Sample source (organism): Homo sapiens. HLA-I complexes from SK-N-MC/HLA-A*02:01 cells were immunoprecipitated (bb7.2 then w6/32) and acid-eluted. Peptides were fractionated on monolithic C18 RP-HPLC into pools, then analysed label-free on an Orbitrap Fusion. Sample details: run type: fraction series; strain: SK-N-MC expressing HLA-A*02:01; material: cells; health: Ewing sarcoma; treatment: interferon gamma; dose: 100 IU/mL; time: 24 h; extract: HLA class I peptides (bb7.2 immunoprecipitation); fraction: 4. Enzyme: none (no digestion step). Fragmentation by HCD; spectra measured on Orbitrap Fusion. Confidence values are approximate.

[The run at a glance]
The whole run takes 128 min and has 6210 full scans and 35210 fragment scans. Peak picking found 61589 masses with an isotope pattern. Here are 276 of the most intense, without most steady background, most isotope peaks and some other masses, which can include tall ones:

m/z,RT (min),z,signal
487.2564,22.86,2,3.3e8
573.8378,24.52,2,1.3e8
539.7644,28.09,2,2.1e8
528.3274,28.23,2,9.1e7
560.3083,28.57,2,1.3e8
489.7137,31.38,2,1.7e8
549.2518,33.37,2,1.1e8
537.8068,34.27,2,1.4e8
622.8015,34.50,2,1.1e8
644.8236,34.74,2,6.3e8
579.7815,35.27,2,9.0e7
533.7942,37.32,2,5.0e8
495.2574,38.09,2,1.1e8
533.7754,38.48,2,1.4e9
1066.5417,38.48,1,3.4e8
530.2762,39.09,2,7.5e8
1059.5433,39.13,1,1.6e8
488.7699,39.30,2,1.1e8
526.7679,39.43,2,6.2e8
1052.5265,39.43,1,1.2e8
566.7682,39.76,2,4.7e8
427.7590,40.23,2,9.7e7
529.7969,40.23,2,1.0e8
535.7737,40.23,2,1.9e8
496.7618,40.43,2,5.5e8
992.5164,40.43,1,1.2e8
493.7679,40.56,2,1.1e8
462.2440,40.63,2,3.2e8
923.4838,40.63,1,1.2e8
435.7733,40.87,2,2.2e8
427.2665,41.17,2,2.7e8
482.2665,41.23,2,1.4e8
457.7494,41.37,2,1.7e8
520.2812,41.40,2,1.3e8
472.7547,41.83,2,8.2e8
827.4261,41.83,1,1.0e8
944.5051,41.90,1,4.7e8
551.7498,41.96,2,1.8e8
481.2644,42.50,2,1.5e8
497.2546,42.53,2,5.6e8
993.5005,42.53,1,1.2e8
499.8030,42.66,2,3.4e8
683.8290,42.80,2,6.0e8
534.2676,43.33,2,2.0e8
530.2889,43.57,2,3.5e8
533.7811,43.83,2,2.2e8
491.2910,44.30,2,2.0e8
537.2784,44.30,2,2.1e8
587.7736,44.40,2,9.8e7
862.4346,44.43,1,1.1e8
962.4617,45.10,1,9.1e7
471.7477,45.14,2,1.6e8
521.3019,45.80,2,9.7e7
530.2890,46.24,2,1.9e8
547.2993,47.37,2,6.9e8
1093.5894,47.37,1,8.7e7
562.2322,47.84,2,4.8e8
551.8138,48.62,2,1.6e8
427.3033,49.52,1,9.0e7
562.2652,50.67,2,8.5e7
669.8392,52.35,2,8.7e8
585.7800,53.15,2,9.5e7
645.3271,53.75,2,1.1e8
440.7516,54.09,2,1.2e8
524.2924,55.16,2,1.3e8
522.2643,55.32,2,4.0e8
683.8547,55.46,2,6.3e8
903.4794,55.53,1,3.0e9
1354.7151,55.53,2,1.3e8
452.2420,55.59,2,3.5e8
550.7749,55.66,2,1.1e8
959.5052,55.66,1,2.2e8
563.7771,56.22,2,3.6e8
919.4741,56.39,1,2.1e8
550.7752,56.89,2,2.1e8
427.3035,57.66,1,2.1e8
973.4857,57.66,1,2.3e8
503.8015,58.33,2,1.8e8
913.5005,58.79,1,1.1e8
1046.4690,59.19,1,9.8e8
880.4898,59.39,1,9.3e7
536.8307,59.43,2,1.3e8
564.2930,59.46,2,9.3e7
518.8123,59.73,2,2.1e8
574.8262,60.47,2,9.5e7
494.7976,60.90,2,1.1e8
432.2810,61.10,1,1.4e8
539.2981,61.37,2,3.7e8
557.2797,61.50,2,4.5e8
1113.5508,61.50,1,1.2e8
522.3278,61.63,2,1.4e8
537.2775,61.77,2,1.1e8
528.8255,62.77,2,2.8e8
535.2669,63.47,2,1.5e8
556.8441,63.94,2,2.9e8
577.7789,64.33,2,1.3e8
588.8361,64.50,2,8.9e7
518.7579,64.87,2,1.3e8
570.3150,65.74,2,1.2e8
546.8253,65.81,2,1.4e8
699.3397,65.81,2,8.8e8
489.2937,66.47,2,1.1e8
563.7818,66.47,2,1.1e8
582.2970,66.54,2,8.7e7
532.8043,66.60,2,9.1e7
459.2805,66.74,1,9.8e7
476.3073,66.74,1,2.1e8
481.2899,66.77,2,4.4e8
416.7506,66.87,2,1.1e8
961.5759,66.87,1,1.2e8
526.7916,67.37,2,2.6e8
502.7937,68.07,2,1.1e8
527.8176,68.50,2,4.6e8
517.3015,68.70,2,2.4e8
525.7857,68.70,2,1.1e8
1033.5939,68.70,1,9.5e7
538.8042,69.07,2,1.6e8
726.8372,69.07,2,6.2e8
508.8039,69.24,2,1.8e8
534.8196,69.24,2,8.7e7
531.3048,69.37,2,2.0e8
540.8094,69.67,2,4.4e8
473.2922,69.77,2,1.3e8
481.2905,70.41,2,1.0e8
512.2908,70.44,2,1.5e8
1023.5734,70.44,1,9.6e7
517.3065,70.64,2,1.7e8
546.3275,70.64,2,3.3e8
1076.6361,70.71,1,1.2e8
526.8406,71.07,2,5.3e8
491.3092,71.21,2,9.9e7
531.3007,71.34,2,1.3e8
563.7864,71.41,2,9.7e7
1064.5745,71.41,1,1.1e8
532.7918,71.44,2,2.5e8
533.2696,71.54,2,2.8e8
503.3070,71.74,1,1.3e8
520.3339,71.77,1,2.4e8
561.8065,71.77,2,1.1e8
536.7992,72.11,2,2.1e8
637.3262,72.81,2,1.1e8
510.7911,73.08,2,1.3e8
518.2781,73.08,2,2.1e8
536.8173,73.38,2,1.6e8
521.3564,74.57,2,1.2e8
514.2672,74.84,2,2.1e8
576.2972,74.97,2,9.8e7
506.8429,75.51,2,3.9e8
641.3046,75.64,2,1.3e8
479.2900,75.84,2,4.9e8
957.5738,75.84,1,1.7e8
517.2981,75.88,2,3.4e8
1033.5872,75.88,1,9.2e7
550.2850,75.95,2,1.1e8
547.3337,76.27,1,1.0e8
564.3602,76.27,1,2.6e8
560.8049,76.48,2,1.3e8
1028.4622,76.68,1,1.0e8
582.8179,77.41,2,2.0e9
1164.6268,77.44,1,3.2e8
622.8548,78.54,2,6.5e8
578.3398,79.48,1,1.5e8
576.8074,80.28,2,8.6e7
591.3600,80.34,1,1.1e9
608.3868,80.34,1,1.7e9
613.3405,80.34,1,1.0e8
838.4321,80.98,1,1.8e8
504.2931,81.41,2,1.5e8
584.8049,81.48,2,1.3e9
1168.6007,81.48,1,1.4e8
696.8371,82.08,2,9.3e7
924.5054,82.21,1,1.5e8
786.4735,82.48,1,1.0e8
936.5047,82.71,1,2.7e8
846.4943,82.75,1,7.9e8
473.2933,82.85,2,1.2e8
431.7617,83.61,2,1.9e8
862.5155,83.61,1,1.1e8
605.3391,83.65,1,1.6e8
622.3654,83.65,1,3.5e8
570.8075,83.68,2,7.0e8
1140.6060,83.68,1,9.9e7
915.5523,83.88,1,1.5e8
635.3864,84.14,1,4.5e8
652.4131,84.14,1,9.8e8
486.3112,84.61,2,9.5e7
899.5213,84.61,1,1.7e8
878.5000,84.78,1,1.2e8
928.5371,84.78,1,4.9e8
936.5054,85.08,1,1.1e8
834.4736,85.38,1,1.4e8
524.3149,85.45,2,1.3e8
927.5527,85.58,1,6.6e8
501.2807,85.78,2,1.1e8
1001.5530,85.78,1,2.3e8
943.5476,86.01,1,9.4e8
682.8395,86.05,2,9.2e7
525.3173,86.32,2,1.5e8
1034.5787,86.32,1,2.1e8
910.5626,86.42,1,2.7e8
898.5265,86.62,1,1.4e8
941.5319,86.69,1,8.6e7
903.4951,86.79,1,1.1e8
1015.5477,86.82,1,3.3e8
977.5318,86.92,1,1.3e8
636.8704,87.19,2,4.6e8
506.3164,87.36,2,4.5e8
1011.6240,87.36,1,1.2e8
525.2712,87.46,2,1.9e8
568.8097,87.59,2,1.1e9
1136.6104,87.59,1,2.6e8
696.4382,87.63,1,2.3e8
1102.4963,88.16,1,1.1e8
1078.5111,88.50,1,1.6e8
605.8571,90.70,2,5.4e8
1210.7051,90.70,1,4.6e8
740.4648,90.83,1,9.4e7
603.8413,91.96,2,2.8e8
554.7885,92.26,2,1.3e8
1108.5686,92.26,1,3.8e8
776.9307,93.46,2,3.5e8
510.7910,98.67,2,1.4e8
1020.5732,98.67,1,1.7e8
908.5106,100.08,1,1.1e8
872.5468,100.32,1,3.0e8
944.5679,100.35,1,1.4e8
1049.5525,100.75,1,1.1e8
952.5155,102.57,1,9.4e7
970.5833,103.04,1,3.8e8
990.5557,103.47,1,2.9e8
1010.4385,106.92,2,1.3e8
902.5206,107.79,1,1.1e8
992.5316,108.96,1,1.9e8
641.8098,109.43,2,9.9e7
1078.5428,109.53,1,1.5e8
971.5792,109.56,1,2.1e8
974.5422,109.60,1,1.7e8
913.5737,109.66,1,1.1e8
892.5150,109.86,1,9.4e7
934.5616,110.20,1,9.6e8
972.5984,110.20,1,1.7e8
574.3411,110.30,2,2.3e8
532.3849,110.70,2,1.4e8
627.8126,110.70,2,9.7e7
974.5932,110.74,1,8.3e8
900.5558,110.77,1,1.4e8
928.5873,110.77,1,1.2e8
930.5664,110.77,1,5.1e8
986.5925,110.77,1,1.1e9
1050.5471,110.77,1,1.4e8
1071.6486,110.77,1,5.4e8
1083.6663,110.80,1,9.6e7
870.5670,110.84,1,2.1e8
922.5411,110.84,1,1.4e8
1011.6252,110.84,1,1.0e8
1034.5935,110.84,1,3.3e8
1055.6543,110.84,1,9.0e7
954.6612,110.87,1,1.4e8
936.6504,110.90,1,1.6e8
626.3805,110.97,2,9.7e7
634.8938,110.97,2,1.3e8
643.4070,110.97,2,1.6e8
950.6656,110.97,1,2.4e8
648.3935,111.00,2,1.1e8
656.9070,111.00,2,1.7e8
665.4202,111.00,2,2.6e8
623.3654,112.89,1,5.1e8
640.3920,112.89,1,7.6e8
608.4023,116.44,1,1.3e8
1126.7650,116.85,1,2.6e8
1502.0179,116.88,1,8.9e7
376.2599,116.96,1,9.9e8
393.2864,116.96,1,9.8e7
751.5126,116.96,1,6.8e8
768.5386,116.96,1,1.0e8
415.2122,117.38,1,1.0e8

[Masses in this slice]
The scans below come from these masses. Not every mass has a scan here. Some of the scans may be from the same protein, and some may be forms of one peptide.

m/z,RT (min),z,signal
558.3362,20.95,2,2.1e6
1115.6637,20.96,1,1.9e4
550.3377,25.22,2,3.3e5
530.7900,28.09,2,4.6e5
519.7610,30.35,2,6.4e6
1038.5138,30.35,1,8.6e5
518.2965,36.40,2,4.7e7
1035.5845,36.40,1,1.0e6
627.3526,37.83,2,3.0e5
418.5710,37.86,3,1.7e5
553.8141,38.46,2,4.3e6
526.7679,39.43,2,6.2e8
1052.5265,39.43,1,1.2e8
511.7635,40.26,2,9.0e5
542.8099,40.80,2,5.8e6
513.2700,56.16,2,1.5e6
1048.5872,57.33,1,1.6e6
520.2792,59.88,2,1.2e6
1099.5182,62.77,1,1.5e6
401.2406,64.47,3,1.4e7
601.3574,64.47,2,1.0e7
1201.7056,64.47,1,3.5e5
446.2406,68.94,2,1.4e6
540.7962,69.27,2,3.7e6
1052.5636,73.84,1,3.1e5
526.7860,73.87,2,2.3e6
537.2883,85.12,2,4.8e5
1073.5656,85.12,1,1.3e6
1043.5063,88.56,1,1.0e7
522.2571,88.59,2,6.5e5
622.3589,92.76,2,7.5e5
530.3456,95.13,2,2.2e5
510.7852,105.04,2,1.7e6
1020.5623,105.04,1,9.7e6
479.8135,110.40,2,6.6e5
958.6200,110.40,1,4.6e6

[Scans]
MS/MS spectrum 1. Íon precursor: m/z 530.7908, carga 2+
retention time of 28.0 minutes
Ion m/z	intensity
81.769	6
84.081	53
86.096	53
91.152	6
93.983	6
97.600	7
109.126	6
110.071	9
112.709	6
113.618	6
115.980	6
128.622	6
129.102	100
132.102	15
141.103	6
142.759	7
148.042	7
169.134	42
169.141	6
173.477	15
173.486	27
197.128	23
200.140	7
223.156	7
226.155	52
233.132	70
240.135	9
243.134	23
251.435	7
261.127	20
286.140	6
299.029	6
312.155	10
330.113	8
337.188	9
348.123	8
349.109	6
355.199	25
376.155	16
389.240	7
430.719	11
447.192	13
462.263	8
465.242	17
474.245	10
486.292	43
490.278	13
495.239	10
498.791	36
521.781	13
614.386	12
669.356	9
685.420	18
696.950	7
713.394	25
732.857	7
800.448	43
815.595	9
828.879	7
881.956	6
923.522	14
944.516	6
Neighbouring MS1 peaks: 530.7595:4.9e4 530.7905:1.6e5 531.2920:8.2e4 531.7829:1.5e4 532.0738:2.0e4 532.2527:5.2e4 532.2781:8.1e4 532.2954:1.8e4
Matches: {"M[Oxidation]LDAKPKEI": 0.99}
Peak labels: 233.132 a_2, 84.081 immonium K-NH3, 86.096 immonium L/I, 486.292 y_4, 498.791 parent-CH4SO^2, 355.199 PKE internal, 197.128 b_2-CH4SO, 243.134 y_2-H2O, 261.127 b_2, 685.420 y_6, 465.242 b_8^2, 376.155 b_3, 132.102 y_1, 521.781 parent-H2O^2, 447.192 b_4, 614.386 y_5, 312.155 b_3-CH4SO, 337.188 PKE-H2O internal, 389.240 y_3

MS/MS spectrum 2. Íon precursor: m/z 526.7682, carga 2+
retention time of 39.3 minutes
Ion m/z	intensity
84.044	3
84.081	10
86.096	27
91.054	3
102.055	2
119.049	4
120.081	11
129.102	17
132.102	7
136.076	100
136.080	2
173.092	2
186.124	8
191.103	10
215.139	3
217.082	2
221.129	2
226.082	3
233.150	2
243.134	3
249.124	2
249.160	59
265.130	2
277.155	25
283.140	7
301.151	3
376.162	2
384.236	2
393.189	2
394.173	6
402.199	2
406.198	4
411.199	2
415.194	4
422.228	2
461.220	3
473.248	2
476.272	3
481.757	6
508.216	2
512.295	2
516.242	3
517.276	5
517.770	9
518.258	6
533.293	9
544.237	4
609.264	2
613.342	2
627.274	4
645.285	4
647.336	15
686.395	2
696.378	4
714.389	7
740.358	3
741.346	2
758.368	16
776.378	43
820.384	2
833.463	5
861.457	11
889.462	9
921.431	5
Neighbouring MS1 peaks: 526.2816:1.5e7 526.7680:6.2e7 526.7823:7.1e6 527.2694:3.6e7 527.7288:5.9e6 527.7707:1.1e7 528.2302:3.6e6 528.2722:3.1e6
Matches: {"YLENVSSQL": 0.99}
Peak labels: 136.076 immonium Y, 249.160 a_2, 776.378 y_7, 86.096 immonium L/I, 277.155 b_2, 758.368 y_7-H2O, 647.336 y_6, 533.293 y_5, 889.462 y_8, 132.102 y_1, 283.140 NVS-H2O internal, 518.258 parent-NH3^2, 921.431 b_8, 406.198 b_3, 243.134 y_2-NH3, 84.044 immonium E-H2O, 301.151 NVS internal, 102.055 immonium E, 402.199 VSSQ internal
Looks chimeric with: RLNQTTFTA (2+, m/z 526.28): 191.103 y_2, 384.236 b_3, 512.295 b_4, 613.342 b_5, 714.389 b_6, 861.457 b_7

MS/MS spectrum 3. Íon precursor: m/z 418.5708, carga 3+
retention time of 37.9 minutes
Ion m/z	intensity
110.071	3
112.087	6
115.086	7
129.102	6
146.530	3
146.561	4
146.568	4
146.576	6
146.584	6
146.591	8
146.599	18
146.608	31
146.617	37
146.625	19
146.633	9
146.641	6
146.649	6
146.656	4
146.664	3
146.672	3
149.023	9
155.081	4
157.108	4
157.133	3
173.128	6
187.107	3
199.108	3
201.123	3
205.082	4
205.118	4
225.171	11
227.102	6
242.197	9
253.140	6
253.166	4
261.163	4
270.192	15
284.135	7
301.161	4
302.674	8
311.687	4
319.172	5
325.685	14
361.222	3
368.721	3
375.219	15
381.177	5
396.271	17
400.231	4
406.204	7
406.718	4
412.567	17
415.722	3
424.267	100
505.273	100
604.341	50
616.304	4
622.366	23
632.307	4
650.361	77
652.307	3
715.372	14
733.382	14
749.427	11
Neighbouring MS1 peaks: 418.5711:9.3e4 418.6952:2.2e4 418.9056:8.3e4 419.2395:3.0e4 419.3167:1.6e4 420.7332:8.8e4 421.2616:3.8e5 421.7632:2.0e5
Matches: {"RLPGPEVSGRSV": 0.99}
Peak labels: 505.273 y_5, 424.267 b_4, 650.361 b_6, 604.341 y_6, 622.366 a_6, 396.271 a_4, 412.567 parent-H2O^3, 270.192 b_2, 375.219 b_7^2, 733.382 y_7, 715.372 y_7-H2O, 325.685 b_6^2, 749.427 b_7, 242.197 a_2, 302.674 y_6^2, 227.102 PE internal, 253.140 y_5^2, 112.087 immonium R-NH3, 381.177 PGPE internal, 406.718 y_8-H2O^2, 155.081 PG internal, 205.118 y_2, 261.163 b_5^2, 253.166 b_2-NH3, 400.231 y_4-H2O, 301.161 SGR internal, 361.222 y_3, 415.722 y_8^2, 187.107 y_2-H2O, 199.108 PE-CO internal

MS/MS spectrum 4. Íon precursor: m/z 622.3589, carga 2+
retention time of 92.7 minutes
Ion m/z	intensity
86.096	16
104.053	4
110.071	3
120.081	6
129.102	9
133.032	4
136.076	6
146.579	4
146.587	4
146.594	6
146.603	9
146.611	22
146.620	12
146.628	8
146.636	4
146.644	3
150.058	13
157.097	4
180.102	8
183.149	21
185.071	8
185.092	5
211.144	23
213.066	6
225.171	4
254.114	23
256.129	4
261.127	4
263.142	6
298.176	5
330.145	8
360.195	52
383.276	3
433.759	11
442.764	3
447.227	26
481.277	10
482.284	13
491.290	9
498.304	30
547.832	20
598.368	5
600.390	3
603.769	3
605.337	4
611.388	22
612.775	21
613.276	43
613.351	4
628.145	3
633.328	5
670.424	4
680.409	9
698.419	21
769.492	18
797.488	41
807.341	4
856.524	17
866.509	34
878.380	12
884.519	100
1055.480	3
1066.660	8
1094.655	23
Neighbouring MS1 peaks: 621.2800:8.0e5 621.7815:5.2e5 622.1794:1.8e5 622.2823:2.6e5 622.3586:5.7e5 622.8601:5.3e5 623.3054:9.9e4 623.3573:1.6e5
Matches: {"RLLDISVSPLM": 0.99}
Peak labels: 884.519 b_8, 360.195 y_3, 797.488 b_7, 866.509 b_8-H2O, 498.304 b_4, 447.227 y_4, 1094.655 b_10, 211.144 PL internal, 611.388 b_5, 183.149 PL-CO internal, 698.419 b_6, 547.832 b_10^2, 769.492 a_7, 856.524 a_8, 86.096 immonium L/I, 150.058 y_1, 482.284 b_9-H2O^2, 433.759 b_8-H2O^2, 481.277 b_4-NH3, 680.409 b_6-H2O, 491.290 b_9^2, 1066.660 a_10, 263.142 y_2, 633.328 y_6, 298.176 SPL internal, 185.092 SP internal, 104.053 immonium M, 157.097 SP-CO internal, 613.351 parent-H2O^2, 670.424 a_6, 442.764 b_8^2, 383.276 b_3

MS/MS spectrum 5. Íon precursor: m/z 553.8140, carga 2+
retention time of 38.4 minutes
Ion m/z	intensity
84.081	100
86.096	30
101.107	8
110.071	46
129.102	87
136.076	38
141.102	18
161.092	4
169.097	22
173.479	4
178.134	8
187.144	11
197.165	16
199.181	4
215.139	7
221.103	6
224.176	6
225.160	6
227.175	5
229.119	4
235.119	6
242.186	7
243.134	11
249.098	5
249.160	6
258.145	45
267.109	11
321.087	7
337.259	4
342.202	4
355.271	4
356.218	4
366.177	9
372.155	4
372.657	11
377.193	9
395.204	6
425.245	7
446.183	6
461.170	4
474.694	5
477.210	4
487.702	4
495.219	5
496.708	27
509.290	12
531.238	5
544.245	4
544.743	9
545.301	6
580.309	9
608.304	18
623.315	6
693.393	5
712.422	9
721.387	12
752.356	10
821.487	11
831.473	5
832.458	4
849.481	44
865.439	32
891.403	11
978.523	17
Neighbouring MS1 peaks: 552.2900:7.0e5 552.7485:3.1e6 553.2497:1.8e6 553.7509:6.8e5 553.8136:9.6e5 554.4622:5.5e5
Matches: {"KLLEVEHPAA": 0.99}
Peak labels: 84.081 immonium K-NH3, 110.071 immonium H, 258.145 y_3, 849.481 b_7, 865.439 y_8, 86.096 immonium L/I, 978.523 y_9, 509.290 b_9^2, 821.487 a_7, 752.356 y_7, 366.177 VEH internal, 377.193 y_4-H2O, 712.422 b_6, 101.107 a_1, 242.186 b_2, 425.245 b_7^2, 623.315 y_6, 395.204 y_4, 224.176 b_2-H2O, 225.160 b_2-NH3, 545.301 parent-NH3^2, 495.219 EVEH internal, 831.473 b_7-H2O, 355.271 b_3, 337.259 b_3-H2O, 356.218 LLE internal, 832.458 b_7-NH3, 342.202 LEV internal, 161.092 y_2

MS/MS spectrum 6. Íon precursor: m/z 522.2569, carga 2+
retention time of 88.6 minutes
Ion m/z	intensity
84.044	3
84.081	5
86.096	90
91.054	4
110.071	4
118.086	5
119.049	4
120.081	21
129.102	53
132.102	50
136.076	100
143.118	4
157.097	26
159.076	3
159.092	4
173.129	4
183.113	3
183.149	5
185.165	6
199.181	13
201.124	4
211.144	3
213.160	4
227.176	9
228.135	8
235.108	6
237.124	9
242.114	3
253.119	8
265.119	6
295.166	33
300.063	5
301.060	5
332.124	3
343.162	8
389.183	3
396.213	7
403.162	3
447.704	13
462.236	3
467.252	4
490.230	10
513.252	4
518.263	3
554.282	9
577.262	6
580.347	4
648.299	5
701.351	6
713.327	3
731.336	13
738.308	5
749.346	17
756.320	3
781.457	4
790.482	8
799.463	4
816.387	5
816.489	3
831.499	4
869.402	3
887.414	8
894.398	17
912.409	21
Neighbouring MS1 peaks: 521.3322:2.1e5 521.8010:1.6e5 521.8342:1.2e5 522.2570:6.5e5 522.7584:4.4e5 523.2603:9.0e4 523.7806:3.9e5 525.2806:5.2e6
Matches: {"GVADFSATYL": 0.99}
Peak labels: 136.076 immonium Y, 86.096 immonium L/I, 129.102 a_2, 132.102 y_1, 295.166 y_2, 157.097 b_2, 912.409 b_9, 120.081 immonium F, 749.346 b_8, 894.398 b_9-H2O, 731.336 b_8-H2O, 490.230 b_5, 237.124 TY-CO internal, 554.282 y_5, 343.162 b_4, 887.414 y_8, 228.135 b_3, 396.213 y_3, 701.351 y_6, 235.108 FS internal, 265.119 TY internal, 577.262 b_6, 648.299 b_7, 513.252 parent-H2O^2, 467.252 y_4, 462.236 a_5, 869.402 y_8-H2O, 159.076 SA internal

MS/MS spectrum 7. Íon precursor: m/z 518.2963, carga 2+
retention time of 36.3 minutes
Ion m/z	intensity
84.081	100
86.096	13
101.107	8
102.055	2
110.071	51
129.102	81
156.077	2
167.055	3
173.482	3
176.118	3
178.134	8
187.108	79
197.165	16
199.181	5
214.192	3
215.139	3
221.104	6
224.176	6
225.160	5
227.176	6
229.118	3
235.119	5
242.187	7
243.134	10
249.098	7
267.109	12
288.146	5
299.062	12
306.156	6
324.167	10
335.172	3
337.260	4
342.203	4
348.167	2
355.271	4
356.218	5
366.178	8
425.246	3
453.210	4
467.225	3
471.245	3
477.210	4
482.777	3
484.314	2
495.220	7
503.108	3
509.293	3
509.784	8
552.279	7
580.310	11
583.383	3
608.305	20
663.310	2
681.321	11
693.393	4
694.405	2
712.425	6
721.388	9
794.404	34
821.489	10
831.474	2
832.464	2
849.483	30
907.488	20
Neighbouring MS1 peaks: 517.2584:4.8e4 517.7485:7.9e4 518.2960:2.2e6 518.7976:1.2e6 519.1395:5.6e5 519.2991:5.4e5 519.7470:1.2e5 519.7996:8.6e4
Against scan 5, the neutral mass is about 71.04 Da lighter. The peaks in common include scan 5's b_2, b_3, b_6, b_7 and b_7^2. Shifted by that mass: that scan's y_3 to 187.108 (y_2 here), y_4 to 324.167 (y_3 here), y_6 to 552.279 (y_5 here), y_7 to 681.321 (y_6 here), y_8 to 794.404 (y_7 here).
Matches: {"KLLEVEHPA": 0.99}
Peak labels: 84.081 immonium K-NH3, 187.108 y_2, 110.071 immonium H, 794.404 y_7, 849.483 b_7, 907.488 y_8, 86.096 immonium L/I, 267.109 EH internal, 681.321 y_6, 324.167 y_3, 243.134 LE internal, 821.489 a_7, 366.178 VEH internal, 509.784 parent-NH3^2, 101.107 a_1, 242.187 b_2, 495.220 EVEH internal, 249.098 EH-H2O internal, 552.279 y_5, 712.425 b_6, 306.156 y_3-H2O, 224.176 b_2-H2O, 227.176 LL internal, 235.119 HP internal, 225.160 b_2-NH3, 356.218 LLE internal, 199.181 LL-CO internal, 453.210 y_4, 342.203 LEV internal, 355.271 b_3, 337.260 b_3-H2O, 425.246 b_7^2, 229.118 EV internal, 583.383 b_5, 215.139 LE-CO internal, 214.192 a_2, 509.293 parent-H2O^2, 471.245 LEVE internal, 663.310 y_6-H2O, 832.464 b_7-NH3, 102.055 immonium E, 831.474 b_7-H2O, 348.167 VEH-H2O internal, 484.314 b_4

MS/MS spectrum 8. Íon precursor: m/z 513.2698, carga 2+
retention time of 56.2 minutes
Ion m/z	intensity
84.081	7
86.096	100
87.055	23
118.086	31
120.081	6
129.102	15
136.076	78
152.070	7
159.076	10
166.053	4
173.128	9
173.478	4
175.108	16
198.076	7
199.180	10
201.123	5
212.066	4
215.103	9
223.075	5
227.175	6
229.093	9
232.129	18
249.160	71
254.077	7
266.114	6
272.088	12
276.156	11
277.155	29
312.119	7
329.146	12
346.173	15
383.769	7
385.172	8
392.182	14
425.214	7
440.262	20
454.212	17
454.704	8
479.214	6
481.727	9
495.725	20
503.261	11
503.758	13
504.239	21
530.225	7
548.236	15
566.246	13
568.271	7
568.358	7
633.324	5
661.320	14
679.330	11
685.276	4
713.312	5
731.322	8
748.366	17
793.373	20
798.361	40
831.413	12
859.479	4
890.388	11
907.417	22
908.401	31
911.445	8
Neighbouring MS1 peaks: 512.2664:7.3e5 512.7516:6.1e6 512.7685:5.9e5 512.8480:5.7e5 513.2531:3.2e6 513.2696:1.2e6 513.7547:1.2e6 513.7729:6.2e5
Matches: unassigned
Seems to contain ions of: YIDSSINNV (2+, m/z 512.75): 118.086 y_1, 232.129 y_2, 277.155 b_2, 346.173 y_3, 392.182 b_3, 479.214 b_4, 566.246 b_5, 633.324 y_6, 679.330 b_6, 793.373 b_7, 907.417 b_8

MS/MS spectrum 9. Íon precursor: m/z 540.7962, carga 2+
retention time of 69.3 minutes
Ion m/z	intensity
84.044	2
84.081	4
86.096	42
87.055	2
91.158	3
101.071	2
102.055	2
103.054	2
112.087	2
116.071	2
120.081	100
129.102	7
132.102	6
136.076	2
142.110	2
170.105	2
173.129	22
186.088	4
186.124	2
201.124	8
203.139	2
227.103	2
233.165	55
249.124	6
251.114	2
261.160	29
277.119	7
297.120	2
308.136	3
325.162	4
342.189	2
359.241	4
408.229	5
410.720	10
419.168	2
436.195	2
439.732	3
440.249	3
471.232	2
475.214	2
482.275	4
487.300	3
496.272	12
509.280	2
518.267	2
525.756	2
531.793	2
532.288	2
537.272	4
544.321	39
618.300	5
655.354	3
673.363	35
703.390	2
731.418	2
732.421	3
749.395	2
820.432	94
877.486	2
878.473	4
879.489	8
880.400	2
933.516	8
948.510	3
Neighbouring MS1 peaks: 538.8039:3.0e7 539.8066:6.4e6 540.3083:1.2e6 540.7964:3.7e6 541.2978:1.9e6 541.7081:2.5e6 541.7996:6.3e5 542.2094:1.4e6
Matches: {"FLFEGQRIA": 0.99}
Peak labels: 120.081 immonium F, 820.432 y_7, 233.165 a_2, 86.096 immonium L/I, 544.321 y_5, 673.363 y_6, 261.160 b_2, 496.272 b_8^2, 410.720 y_7^2, 933.516 y_8, 277.119 FE internal, 249.124 FE-CO internal, 408.229 b_3, 186.088 GQ internal, 359.241 y_3, 537.272 b_4, 439.732 b_7^2, 655.354 y_6-H2O, 487.300 y_4, 342.189 GQR internal, 101.071 immonium Q, 509.280 a_4, 84.044 immonium E-H2O, 531.793 parent-H2O^2, 471.232 EGQR internal, 112.087 immonium R-NH3, 532.288 parent-NH3^2, 102.055 immonium E, 203.139 y_2

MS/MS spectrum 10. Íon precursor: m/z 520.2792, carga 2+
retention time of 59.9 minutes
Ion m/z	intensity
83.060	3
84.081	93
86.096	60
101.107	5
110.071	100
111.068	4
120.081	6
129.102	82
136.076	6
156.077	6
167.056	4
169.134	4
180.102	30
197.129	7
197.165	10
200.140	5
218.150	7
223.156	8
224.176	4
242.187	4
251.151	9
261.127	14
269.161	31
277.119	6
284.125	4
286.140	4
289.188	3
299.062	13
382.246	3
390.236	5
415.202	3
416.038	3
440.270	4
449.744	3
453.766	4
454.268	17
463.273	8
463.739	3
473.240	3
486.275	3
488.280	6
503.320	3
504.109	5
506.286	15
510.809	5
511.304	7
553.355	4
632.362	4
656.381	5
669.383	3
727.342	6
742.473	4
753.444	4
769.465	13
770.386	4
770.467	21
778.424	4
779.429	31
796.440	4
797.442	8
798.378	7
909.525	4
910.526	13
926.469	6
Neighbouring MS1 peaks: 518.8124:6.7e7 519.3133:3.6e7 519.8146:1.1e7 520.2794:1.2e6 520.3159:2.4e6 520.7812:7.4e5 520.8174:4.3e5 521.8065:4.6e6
Matches: {"LM[Oxidation]FEITAKA": 0.99}
Peak labels: 84.081 immonium K-NH3, 86.096 immonium L/I, 779.429 y_7, 261.127 b_2, 218.150 y_2, 197.129 b_2-CH4SO, 120.081 immonium F, 488.280 parent-CH4SO^2, 926.469 y_8, 390.236 y_4, 101.107 immonium K, 200.140 y_2-H2O, 632.362 y_6, 289.188 y_3, 463.739 y_8^2, 503.320 y_5, 473.240 b_4-CH4SO

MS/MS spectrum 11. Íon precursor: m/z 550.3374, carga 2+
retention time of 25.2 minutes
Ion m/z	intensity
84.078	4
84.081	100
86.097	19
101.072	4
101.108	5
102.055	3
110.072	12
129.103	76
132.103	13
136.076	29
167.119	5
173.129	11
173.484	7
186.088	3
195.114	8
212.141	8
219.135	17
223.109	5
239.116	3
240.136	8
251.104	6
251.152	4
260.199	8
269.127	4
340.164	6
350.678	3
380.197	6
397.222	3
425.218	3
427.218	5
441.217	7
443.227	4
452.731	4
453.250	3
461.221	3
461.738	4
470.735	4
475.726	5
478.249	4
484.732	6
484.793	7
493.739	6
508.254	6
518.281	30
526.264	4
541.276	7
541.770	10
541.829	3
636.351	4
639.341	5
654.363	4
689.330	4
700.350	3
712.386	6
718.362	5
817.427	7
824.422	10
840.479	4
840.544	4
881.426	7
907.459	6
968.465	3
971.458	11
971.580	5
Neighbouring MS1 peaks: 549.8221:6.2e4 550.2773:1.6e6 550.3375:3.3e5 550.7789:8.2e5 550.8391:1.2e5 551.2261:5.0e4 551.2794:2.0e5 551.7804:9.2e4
Matches: {"KMTTHLKKL": 0.99}
Peak labels: 84.081 immonium K-NH3, 86.097 immonium L/I, 132.103 y_1, 110.072 immonium H, 260.199 y_2, 484.793 b_8^2, 712.386 b_6, 101.108 a_1, 971.580 y_8, 223.109 b_4-NH3^2, 840.479 b_7, 840.544 y_7, 541.829 parent-NH3^2
Looks chimeric with: KM[Oxidation]GQKEYSI (2+, m/z 550.28): 219.135 y_2, 461.221 b_4, 639.341 y_5, 718.362 b_6, 824.422 y_7, 881.426 b_7, 968.465 b_8, 971.458 y_8

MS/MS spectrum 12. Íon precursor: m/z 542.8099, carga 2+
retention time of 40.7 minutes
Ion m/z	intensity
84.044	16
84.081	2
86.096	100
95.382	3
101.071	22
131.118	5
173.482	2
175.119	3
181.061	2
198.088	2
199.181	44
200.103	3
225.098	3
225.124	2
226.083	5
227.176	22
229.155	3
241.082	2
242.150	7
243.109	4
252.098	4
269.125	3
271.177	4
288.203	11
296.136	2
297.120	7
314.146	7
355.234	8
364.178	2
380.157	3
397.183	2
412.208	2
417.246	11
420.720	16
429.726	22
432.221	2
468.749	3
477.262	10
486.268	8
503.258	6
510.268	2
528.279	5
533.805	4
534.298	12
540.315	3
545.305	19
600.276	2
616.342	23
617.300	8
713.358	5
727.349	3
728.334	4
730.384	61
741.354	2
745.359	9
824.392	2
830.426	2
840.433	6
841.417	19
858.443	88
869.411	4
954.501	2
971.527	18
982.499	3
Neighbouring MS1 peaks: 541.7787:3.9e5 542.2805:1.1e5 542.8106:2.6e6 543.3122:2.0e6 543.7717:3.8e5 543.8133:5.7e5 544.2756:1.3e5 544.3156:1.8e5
Matches: {"ILQNAQERL": 0.99}
Peak labels: 86.096 immonium L/I, 858.443 y_7, 730.384 y_6, 199.181 a_2, 616.342 y_5, 429.726 y_7^2, 101.071 immonium Q, 227.176 b_2, 545.305 y_4, 841.417 y_7-NH3, 971.527 y_8, 420.720 y_7-H2O^2, 84.044 immonium E-H2O, 534.298 parent-NH3^2, 417.246 y_3, 288.203 y_2, 477.262 b_8^2, 486.268 y_8^2, 355.234 b_3, 242.150 LQ internal, 314.146 QNA internal, 840.433 y_7-H2O, 713.358 y_6-NH3, 528.279 y_4-NH3, 533.805 parent-H2O^2, 243.109 QN internal, 271.177 y_2-NH3, 540.315 b_5, 468.749 b_8-NH3^2, 200.103 AQ internal, 954.501 y_8-NH3

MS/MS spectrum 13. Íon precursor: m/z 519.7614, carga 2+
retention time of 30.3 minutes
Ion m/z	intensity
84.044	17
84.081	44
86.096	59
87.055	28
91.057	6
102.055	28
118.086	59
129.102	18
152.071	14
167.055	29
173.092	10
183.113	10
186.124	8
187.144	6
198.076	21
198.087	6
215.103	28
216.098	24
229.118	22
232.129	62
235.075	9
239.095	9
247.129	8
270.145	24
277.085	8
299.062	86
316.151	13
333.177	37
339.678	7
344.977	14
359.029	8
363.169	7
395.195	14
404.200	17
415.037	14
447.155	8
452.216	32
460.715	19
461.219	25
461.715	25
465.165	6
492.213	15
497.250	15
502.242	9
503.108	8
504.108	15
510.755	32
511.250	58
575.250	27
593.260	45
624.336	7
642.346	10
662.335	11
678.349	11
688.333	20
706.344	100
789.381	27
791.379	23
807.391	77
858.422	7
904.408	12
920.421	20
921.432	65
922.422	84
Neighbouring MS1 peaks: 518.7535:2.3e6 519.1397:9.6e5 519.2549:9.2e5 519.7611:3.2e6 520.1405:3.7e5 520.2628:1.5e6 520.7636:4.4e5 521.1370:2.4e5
Matches: {"KSM[Oxidation]ETITNV": 0.99}
Peak labels: 706.344 b_6, 807.391 b_7, 921.432 b_8, 232.129 y_2, 118.086 y_1, 86.096 immonium L/I, 511.250 parent-NH3^2, 593.260 b_5, 84.081 immonium K-NH3, 333.177 y_3, 452.216 b_8-H2O^2, 510.755 parent-H2O^2, 87.055 immonium N, 102.055 immonium E, 215.103 y_2-NH3, 789.381 b_7-H2O, 575.250 b_5-H2O, 461.219 b_8^2, 216.098 TN internal, 688.333 b_6-H2O, 84.044 immonium E-H2O, 404.200 b_7^2, 492.213 b_4, 395.195 b_7-H2O^2, 316.151 y_3-NH3, 904.408 b_8-NH3, 678.349 a_6, 642.346 b_6-CH4SO, 235.075 SM[Oxidation] internal, 277.085 M[Oxidation]E internal, 363.169 b_3, 198.087 TN-H2O internal, 465.165 SM[Oxidation]ET internal

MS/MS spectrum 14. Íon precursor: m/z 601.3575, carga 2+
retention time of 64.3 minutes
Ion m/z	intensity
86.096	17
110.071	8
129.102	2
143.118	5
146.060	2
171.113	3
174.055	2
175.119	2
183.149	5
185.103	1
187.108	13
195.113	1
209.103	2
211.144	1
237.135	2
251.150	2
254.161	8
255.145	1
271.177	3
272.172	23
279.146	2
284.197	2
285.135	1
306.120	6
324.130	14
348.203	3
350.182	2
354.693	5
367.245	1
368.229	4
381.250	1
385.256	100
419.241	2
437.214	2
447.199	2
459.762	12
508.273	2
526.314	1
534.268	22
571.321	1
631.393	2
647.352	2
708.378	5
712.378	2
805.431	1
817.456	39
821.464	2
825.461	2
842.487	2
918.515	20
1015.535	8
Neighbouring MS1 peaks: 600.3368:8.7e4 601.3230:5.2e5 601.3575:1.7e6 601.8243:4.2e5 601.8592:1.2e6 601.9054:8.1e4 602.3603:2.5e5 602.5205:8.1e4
Matches: {"GLIPIHADPRL": 0.99}
Peak labels: 385.256 y_3, 817.456 b_8, 534.268 PIHAD internal, 918.515 y_8, 86.096 immonium L/I, 324.130 HAD internal, 459.762 y_8^2, 110.071 immonium H, 254.161 PR internal, 708.378 y_6, 143.118 a_2, 183.149 IP-CO internal, 354.693 y_6^2, 368.229 y_3-NH3, 171.113 b_2, 348.203 PIH internal, 271.177 y_2-NH3, 284.197 b_3, 437.214 IHAD internal, 209.103 HA internal, 631.393 b_6, 821.464 y_7, 251.150 IH internal, 419.241 PIHA internal, 571.321 y_5, 381.250 b_4, 211.144 IP internal, 367.245 y_3-H2O

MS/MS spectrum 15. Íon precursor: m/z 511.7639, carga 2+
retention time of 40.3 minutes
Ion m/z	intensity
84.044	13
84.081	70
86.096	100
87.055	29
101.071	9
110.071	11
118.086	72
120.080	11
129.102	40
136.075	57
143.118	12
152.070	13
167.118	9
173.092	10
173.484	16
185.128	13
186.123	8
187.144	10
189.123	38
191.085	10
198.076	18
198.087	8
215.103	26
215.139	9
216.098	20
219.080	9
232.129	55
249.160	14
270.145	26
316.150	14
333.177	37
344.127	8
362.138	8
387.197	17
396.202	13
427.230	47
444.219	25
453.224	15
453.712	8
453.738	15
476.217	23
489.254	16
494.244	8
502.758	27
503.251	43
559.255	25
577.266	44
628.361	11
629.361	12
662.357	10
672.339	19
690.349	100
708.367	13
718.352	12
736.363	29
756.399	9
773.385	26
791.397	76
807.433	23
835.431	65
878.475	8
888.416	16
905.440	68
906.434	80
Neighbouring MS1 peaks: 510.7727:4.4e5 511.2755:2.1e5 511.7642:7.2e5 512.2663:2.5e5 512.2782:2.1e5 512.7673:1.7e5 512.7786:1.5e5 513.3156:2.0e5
Against scan 13, this peptide measures about 16.00 Da lighter. The peaks in common include that scan's y_1, y_2 and y_3. Shifted by that mass, divided by the ion's charge: scan 13's b_4 to 476.217, b_5 to 577.266, b_6 to 690.349, b_7 to 791.397, b_7^2 to 396.202.
Matches: {"KSMETITNV": 0.99}
Peak labels: 690.349 b_6, 86.096 immonium L/I, 791.397 b_7, 118.086 y_1, 84.081 immonium K-NH3, 905.440 b_8, 232.129 y_2, 577.266 b_5, 503.251 parent-NH3^2, 333.177 y_3, 87.055 immonium N, 502.758 parent-H2O^2, 773.385 b_7-H2O, 215.103 y_2-NH3, 444.219 b_8-H2O^2, 559.255 b_5-H2O, 476.217 b_4, 216.098 TN internal, 672.339 b_6-H2O, 387.197 b_7-H2O^2, 888.416 b_8-NH3, 453.224 b_8^2, 316.150 y_3-NH3, 396.202 b_7^2, 84.044 immonium E-H2O, 187.144 TI-CO internal, 662.357 a_6, 191.085 SM-CO internal, 219.080 SM internal, 215.139 TI internal, 198.087 TN-H2O internal, 344.127 MET-H2O internal, 362.138 MET internal

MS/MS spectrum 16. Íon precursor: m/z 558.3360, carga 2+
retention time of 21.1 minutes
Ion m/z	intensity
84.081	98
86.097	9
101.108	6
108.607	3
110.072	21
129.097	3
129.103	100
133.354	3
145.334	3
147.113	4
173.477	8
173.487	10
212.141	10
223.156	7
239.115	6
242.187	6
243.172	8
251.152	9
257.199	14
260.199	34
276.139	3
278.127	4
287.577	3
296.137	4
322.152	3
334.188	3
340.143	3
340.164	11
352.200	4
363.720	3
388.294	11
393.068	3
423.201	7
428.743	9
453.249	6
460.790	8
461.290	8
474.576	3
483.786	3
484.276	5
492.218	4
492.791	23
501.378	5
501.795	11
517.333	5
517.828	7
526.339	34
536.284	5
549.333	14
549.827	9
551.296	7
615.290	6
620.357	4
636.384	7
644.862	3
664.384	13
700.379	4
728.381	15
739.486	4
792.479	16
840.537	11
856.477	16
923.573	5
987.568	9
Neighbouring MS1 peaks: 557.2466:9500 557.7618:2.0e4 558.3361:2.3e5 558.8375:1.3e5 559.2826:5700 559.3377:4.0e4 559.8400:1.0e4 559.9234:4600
Against scan 11, the neutral mass is about 16.00 Da heavier. The peaks in common include scan 11's y_2 and y_7. Shifted by that mass, divided by the ion's charge: that scan's b_6 to 728.381, b_7 to 856.477, b_8^2 to 492.791, y_8 to 987.568.
Matches: {"KM[Oxidation]TTHLKKL": 0.99}
Peak labels: 84.081 immonium K-NH3, 526.339 parent-CH4SO^2, 260.199 y_2, 492.791 b_8^2, 110.072 immonium H, 856.477 b_7, 792.479 b_7-CH4SO, 728.381 b_6, 549.333 parent-H2O^2, 664.384 b_6-CH4SO, 388.294 y_3, 840.537 y_7, 340.164 TTH internal, 212.141 b_2-CH4SO, 987.568 y_8, 549.827 parent-NH3^2, 428.743 b_7^2, 86.097 immonium L/I, 243.172 y_2-NH3, 551.296 b_5-CH4SO, 453.249 TTHL internal, 615.290 b_5, 101.108 a_1, 242.187 y_2-H2O, 923.573 y_8-CH4SO, 484.276 b_8-NH3^2, 501.378 y_4, 352.200 THL internal, 739.486 y_6, 483.786 b_8-H2O^2, 322.152 TTH-H2O internal, 334.188 THL-H2O internal, 276.139 b_2

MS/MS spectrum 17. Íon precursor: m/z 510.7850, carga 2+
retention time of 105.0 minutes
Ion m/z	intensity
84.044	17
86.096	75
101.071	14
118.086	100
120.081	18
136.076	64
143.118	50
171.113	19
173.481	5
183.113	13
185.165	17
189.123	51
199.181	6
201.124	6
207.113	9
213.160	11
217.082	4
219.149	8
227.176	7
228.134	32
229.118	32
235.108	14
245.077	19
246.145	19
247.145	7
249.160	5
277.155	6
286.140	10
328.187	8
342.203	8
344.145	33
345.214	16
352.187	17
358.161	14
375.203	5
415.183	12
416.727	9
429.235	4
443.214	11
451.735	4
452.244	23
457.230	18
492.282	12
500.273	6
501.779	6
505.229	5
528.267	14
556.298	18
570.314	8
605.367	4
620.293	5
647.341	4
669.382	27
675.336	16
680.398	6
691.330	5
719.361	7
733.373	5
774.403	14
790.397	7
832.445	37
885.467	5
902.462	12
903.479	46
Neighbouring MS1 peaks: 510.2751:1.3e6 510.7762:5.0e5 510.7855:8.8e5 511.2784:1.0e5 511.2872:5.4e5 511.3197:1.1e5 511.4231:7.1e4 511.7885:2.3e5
Matches: {"VLDDLLYAV": 0.99}
Peak labels: 118.086 y_1, 86.096 immonium L/I, 136.076 immonium Y, 189.123 y_2, 903.479 b_8, 832.445 b_7, 344.145 LDD internal, 229.118 LD internal, 669.382 b_6, 556.298 b_5, 457.230 LDDL internal, 352.187 y_3, 185.165 a_2, 235.108 YA internal, 443.214 b_4, 213.160 b_2, 207.113 YA-CO internal, 328.187 b_3, 342.203 DLL internal, 227.176 LL internal, 790.397 y_7-H2O, 501.779 parent-H2O^2, 201.124 LD-CO internal, 199.181 LL-CO internal, 277.155 LY internal, 249.160 LY-CO internal, 885.467 b_8-H2O
Looks chimeric with: GLDELFVQV (2+, m/z 510.28): 171.113 b_2, 246.145 y_2, 286.140 b_3, 345.214 y_3, 415.183 b_4, 492.282 y_4, 528.267 b_5, 605.367 y_5, 675.336 b_6, 774.403 b_7, 902.462 b_8

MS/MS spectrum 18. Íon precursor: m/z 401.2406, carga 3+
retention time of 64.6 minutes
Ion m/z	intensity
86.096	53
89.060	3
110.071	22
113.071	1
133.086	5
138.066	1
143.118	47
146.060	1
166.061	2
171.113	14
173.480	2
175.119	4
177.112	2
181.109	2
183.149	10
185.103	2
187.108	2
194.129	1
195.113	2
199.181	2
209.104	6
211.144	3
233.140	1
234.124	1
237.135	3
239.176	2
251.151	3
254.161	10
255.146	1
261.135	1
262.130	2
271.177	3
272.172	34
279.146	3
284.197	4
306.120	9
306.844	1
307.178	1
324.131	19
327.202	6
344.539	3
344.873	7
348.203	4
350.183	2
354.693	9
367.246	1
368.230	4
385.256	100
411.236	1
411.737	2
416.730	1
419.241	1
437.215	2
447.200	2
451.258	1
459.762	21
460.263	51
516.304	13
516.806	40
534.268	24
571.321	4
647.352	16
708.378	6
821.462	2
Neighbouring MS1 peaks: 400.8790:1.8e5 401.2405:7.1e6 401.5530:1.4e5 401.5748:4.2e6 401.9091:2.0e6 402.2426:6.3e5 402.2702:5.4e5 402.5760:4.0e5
Same neutral mass as scan 14, at another charge and at about the same time. Recurring here: that scan's b_2, b_3, y_3, y_5, y_6, y_6^2, y_7 and y_8^2.
Matches: {"GLIPIHADPRL": 0.99}
Peak labels: 385.256 y_3, 86.096 immonium L/I, 143.118 a_2, 534.268 PIHAD internal, 110.071 immonium H, 459.762 y_8^2, 324.131 HAD internal, 171.113 b_2, 516.304 y_9^2, 183.149 IP-CO internal, 254.161 PR internal, 354.693 y_6^2, 708.378 y_6, 209.104 HA internal, 284.197 b_3, 571.321 y_5, 348.203 PIH internal, 368.230 y_3-NH3, 211.144 IP internal, 271.177 y_2-NH3, 251.151 IH internal, 344.539 y_9^3, 437.215 IHAD internal, 181.109 HA-CO internal, 821.462 y_7, 307.178 y_8^3 M+1, 306.844 y_8^3, 367.246 y_3-H2O, 419.241 PIHA internal, 411.236 y_7^2

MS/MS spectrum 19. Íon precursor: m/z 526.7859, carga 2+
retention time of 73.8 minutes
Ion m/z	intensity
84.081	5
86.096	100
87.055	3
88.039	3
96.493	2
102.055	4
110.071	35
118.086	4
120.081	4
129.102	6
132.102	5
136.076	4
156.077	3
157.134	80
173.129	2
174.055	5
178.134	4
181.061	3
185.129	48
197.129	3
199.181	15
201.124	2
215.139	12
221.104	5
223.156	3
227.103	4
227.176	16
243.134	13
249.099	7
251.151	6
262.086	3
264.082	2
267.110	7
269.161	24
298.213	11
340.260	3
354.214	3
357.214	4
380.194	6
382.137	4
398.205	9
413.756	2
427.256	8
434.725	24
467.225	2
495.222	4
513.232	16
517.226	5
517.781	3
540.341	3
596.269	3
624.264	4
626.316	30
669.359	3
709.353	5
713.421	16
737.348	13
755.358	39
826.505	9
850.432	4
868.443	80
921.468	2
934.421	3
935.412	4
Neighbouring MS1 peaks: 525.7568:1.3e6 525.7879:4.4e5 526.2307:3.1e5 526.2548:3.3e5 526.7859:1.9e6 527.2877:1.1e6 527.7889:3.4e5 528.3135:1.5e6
Matches: {"AILELDEHL": 0.99}
Peak labels: 86.096 immonium L/I, 157.134 a_2, 868.443 y_7, 185.129 b_2, 755.358 y_6, 110.071 immonium H, 626.316 y_5, 269.161 y_2, 434.725 y_7^2, 513.232 y_4, 227.176 IL internal, 199.181 IL-CO internal, 243.134 LE internal, 737.348 y_6-H2O, 215.139 LE-CO internal, 298.213 b_3, 398.205 y_3, 427.256 b_4, 267.110 EH internal, 249.099 EH-H2O internal, 251.151 y_2-H2O, 380.194 y_3-H2O, 132.102 y_1, 495.222 y_4-H2O, 102.055 immonium E, 382.137 DEH internal, 850.432 y_7-H2O, 88.039 immonium D, 540.341 b_5, 517.781 parent-H2O^2, 921.468 b_8

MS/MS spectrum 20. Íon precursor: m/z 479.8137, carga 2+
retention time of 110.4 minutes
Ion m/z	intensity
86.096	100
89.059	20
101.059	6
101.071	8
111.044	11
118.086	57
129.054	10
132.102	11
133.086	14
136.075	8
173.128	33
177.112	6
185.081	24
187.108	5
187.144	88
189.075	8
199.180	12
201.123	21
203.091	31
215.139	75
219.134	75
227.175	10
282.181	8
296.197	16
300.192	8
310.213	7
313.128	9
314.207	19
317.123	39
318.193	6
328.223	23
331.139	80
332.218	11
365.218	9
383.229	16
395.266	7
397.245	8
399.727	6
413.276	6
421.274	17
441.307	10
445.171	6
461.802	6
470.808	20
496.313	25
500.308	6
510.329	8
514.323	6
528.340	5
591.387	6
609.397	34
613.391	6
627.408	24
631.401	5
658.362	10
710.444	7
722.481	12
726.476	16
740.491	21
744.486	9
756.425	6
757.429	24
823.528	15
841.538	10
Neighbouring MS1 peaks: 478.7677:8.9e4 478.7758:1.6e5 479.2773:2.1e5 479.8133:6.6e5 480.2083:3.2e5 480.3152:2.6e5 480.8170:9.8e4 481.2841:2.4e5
Matches: {"TLILSVLTV": 0.98}
Peak labels: 86.096 immonium L/I, 187.144 a_2, 215.139 b_2, 219.134 y_2, 118.086 y_1, 609.397 b_6-H2O, 627.408 b_6, 328.223 b_3, 201.123 y_2-H2O, 740.491 b_7, 470.808 parent-H2O^2, 314.207 y_3-H2O, 726.476 y_7-H2O, 823.528 b_8-H2O, 199.180 LI-CO internal, 722.481 b_7-H2O, 332.218 y_3, 227.175 LI internal, 441.307 b_4, 841.538 b_8, 744.486 y_7, 282.181 LSV-H2O internal, 300.192 LSV internal, 510.329 b_5-H2O, 310.213 b_3-H2O, 413.276 y_4-H2O, 613.391 y_6-H2O, 500.308 y_5-H2O, 187.108 SV internal, 528.340 b_5, 631.401 y_6

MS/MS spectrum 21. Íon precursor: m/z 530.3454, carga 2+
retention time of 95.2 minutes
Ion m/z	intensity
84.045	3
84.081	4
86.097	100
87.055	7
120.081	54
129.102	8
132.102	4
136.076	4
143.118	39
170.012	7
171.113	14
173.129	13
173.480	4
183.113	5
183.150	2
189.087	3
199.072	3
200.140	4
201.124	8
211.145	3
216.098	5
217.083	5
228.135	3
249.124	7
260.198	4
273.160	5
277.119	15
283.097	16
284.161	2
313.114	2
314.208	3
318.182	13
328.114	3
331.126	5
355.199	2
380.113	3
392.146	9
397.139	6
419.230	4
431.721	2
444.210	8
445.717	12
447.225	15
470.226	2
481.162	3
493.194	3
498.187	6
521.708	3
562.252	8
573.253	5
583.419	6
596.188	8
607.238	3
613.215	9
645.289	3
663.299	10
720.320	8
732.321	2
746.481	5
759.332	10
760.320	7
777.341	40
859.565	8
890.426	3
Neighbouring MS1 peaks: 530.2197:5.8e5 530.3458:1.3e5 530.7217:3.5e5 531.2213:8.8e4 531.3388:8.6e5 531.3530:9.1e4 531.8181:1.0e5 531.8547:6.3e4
Matches: {"SLLYPLIKL": 0.99}
Peak labels: 86.097 immonium L/I, 173.129 a_2, 201.124 b_2, 859.565 y_7, 583.419 y_5, 746.481 y_6, 183.113 b_2-H2O, 132.102 y_1, 84.081 immonium K-NH3, 260.198 y_2, 136.076 immonium Y, 314.208 b_3

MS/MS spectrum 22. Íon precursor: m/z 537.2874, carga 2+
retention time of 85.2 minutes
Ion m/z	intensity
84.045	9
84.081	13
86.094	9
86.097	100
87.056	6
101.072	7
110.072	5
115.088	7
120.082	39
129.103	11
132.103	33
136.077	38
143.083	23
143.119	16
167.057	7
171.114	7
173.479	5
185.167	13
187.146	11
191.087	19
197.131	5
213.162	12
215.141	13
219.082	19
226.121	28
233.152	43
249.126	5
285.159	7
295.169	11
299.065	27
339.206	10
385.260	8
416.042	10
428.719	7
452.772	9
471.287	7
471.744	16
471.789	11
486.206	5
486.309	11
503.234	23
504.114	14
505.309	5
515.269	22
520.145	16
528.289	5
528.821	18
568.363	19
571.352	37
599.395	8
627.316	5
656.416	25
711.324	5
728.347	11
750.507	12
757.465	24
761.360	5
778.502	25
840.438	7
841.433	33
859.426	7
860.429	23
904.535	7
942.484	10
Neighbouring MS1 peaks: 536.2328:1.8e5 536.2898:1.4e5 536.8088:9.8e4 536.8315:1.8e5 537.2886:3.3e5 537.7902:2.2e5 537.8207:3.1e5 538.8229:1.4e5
Matches: {"SMLGNPQITL": 0.99}
Peak labels: 86.097 immonium L/I, 233.152 y_2, 571.352 y_5, 841.433 b_8, 132.103 y_1, 503.234 b_5, 191.087 a_2, 219.082 b_2, 215.141 y_2-H2O, 728.347 b_7, 942.484 b_9, 339.206 PQI internal, 84.045 immonium Q-NH3, 101.072 immonium Q, 285.159 LGN internal, 87.056 immonium N, 486.206 b_5-NH3, 528.289 parent-H2O^2, 711.324 b_7-NH3
Looks chimeric with: GLFTGLTPRL (2+, m/z 537.82): 171.114 b_2, 385.260 y_3, 486.309 y_4, 599.395 y_5, 656.416 y_6, 757.465 y_7, 904.535 y_8

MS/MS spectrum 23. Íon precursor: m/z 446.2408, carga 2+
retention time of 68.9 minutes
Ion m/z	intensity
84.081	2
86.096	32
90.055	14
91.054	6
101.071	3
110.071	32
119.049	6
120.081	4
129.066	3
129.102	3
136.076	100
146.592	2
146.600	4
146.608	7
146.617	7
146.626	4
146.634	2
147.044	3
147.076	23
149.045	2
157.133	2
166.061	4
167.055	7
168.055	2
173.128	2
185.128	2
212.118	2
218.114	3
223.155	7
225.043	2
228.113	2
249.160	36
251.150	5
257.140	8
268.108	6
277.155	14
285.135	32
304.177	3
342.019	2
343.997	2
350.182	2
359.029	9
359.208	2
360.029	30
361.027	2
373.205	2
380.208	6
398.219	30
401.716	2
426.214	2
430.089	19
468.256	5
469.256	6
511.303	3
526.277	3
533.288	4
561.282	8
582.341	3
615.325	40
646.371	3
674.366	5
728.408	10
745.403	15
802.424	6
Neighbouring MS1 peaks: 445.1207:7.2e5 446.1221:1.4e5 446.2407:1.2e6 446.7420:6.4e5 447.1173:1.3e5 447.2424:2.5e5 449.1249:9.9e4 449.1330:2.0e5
Matches: {"YLFHIAGA": 0.99}
Peak labels: 136.076 immonium Y, 615.325 y_6, 249.160 a_2, 86.096 immonium L/I, 285.135 FH internal, 110.071 immonium H, 398.219 LFH internal, 147.076 y_2, 745.403 b_6, 90.055 y_1, 277.155 b_2, 728.408 y_7, 257.140 FH-CO internal, 561.282 b_4, 223.155 HI-CO internal, 802.424 b_7, 469.256 FHIA internal, 674.366 b_5, 251.150 HI internal, 468.256 y_5, 120.081 immonium F, 533.288 a_4, 218.114 y_3, 129.066 y_2-H2O, 511.303 LFHI internal, 646.371 a_5, 401.716 b_7^2, 185.128 IA internal, 157.133 IA-CO internal, 373.205 b_6^2

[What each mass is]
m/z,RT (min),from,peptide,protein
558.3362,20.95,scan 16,KM[Oxidation]TTHLKKL,SUMO1
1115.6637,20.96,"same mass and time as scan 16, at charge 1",KM[Oxidation]TTHLKKL,SUMO1
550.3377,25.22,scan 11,KMTTHLKKL,SUMO1
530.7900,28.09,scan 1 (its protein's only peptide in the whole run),M[Oxidation]LDAKPKEI,MINDY2 (rests on one peptide)
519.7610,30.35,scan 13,KSM[Oxidation]ETITNV,ZFYVE9
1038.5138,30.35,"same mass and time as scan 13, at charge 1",KSM[Oxidation]ETITNV,ZFYVE9
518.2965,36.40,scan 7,KLLEVEHPA,TCP1
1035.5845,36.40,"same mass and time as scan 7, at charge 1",KLLEVEHPA,TCP1
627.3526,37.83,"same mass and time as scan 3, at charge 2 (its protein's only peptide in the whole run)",RLPGPEVSGRSV,NDUFAF6 (rests on one peptide)
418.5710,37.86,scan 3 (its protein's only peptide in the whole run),RLPGPEVSGRSV,NDUFAF6 (rests on one peptide)
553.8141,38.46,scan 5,KLLEVEHPAA,TCP1
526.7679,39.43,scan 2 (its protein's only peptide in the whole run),YLENVSSQL,FSIP2 (rests on one peptide)
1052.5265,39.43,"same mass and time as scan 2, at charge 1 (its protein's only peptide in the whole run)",YLENVSSQL,FSIP2 (rests on one peptide)
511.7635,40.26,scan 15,KSMETITNV,ZFYVE9
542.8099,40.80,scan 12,ILQNAQERL,SNAPIN
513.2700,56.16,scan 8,unknown,-
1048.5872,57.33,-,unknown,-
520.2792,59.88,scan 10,LM[Oxidation]FEITAKA,TRAM1
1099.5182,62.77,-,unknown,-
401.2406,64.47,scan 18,GLIPIHADPRL,POLR1C
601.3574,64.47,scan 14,GLIPIHADPRL,POLR1C
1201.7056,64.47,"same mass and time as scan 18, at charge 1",GLIPIHADPRL,POLR1C
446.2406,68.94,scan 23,YLFHIAGA,TRAM1
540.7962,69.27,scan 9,FLFEGQRIA,SUMO1 (or a close relative)
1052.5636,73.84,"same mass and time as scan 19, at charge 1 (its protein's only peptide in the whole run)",AILELDEHL,PPP4C (rests on one peptide)
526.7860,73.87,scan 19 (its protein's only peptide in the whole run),AILELDEHL,PPP4C (rests on one peptide)
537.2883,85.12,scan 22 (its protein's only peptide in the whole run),SMLGNPQITL,ABCA5 (rests on one peptide)
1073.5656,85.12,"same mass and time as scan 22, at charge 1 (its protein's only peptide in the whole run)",SMLGNPQITL,ABCA5 (rests on one peptide)
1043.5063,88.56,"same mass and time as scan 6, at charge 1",GVADFSATYL,INTS4
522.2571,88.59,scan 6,GVADFSATYL,INTS4
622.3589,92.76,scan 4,RLLDISVSPLM,ARID1A
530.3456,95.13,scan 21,SLLYPLIKL,BMPR2
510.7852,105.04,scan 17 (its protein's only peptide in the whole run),VLDDLLYAV,KLHL20 (rests on one peptide)
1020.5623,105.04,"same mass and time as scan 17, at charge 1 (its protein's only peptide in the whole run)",VLDDLLYAV,KLHL20 (rests on one peptide)
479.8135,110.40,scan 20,TLILSVLTV,TRAM1
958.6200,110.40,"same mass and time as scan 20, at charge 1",TLILSVLTV,TRAM1

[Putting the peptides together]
- Scans 5 and 7: 2 peptides of T-complex protein 1 subunit alpha (TCP1, P17987). These scans cover residues 63-72 of its 556 residues.
- Scans 9, 11 and 16: 2 peptides of Small ubiquitin-related modifier 1 (SUMO1, P63165). These scans cover residues 39-47 and 64-72 of its 101 residues. 1 of the peptides could also come from a close relative.
- Scans 10, 20 and 23: 3 peptides of Translocating chain-associated membrane protein 1 (TRAM1, Q15629). These scans cover residues 38-46, 203-210 and 264-272 of its 374 residues.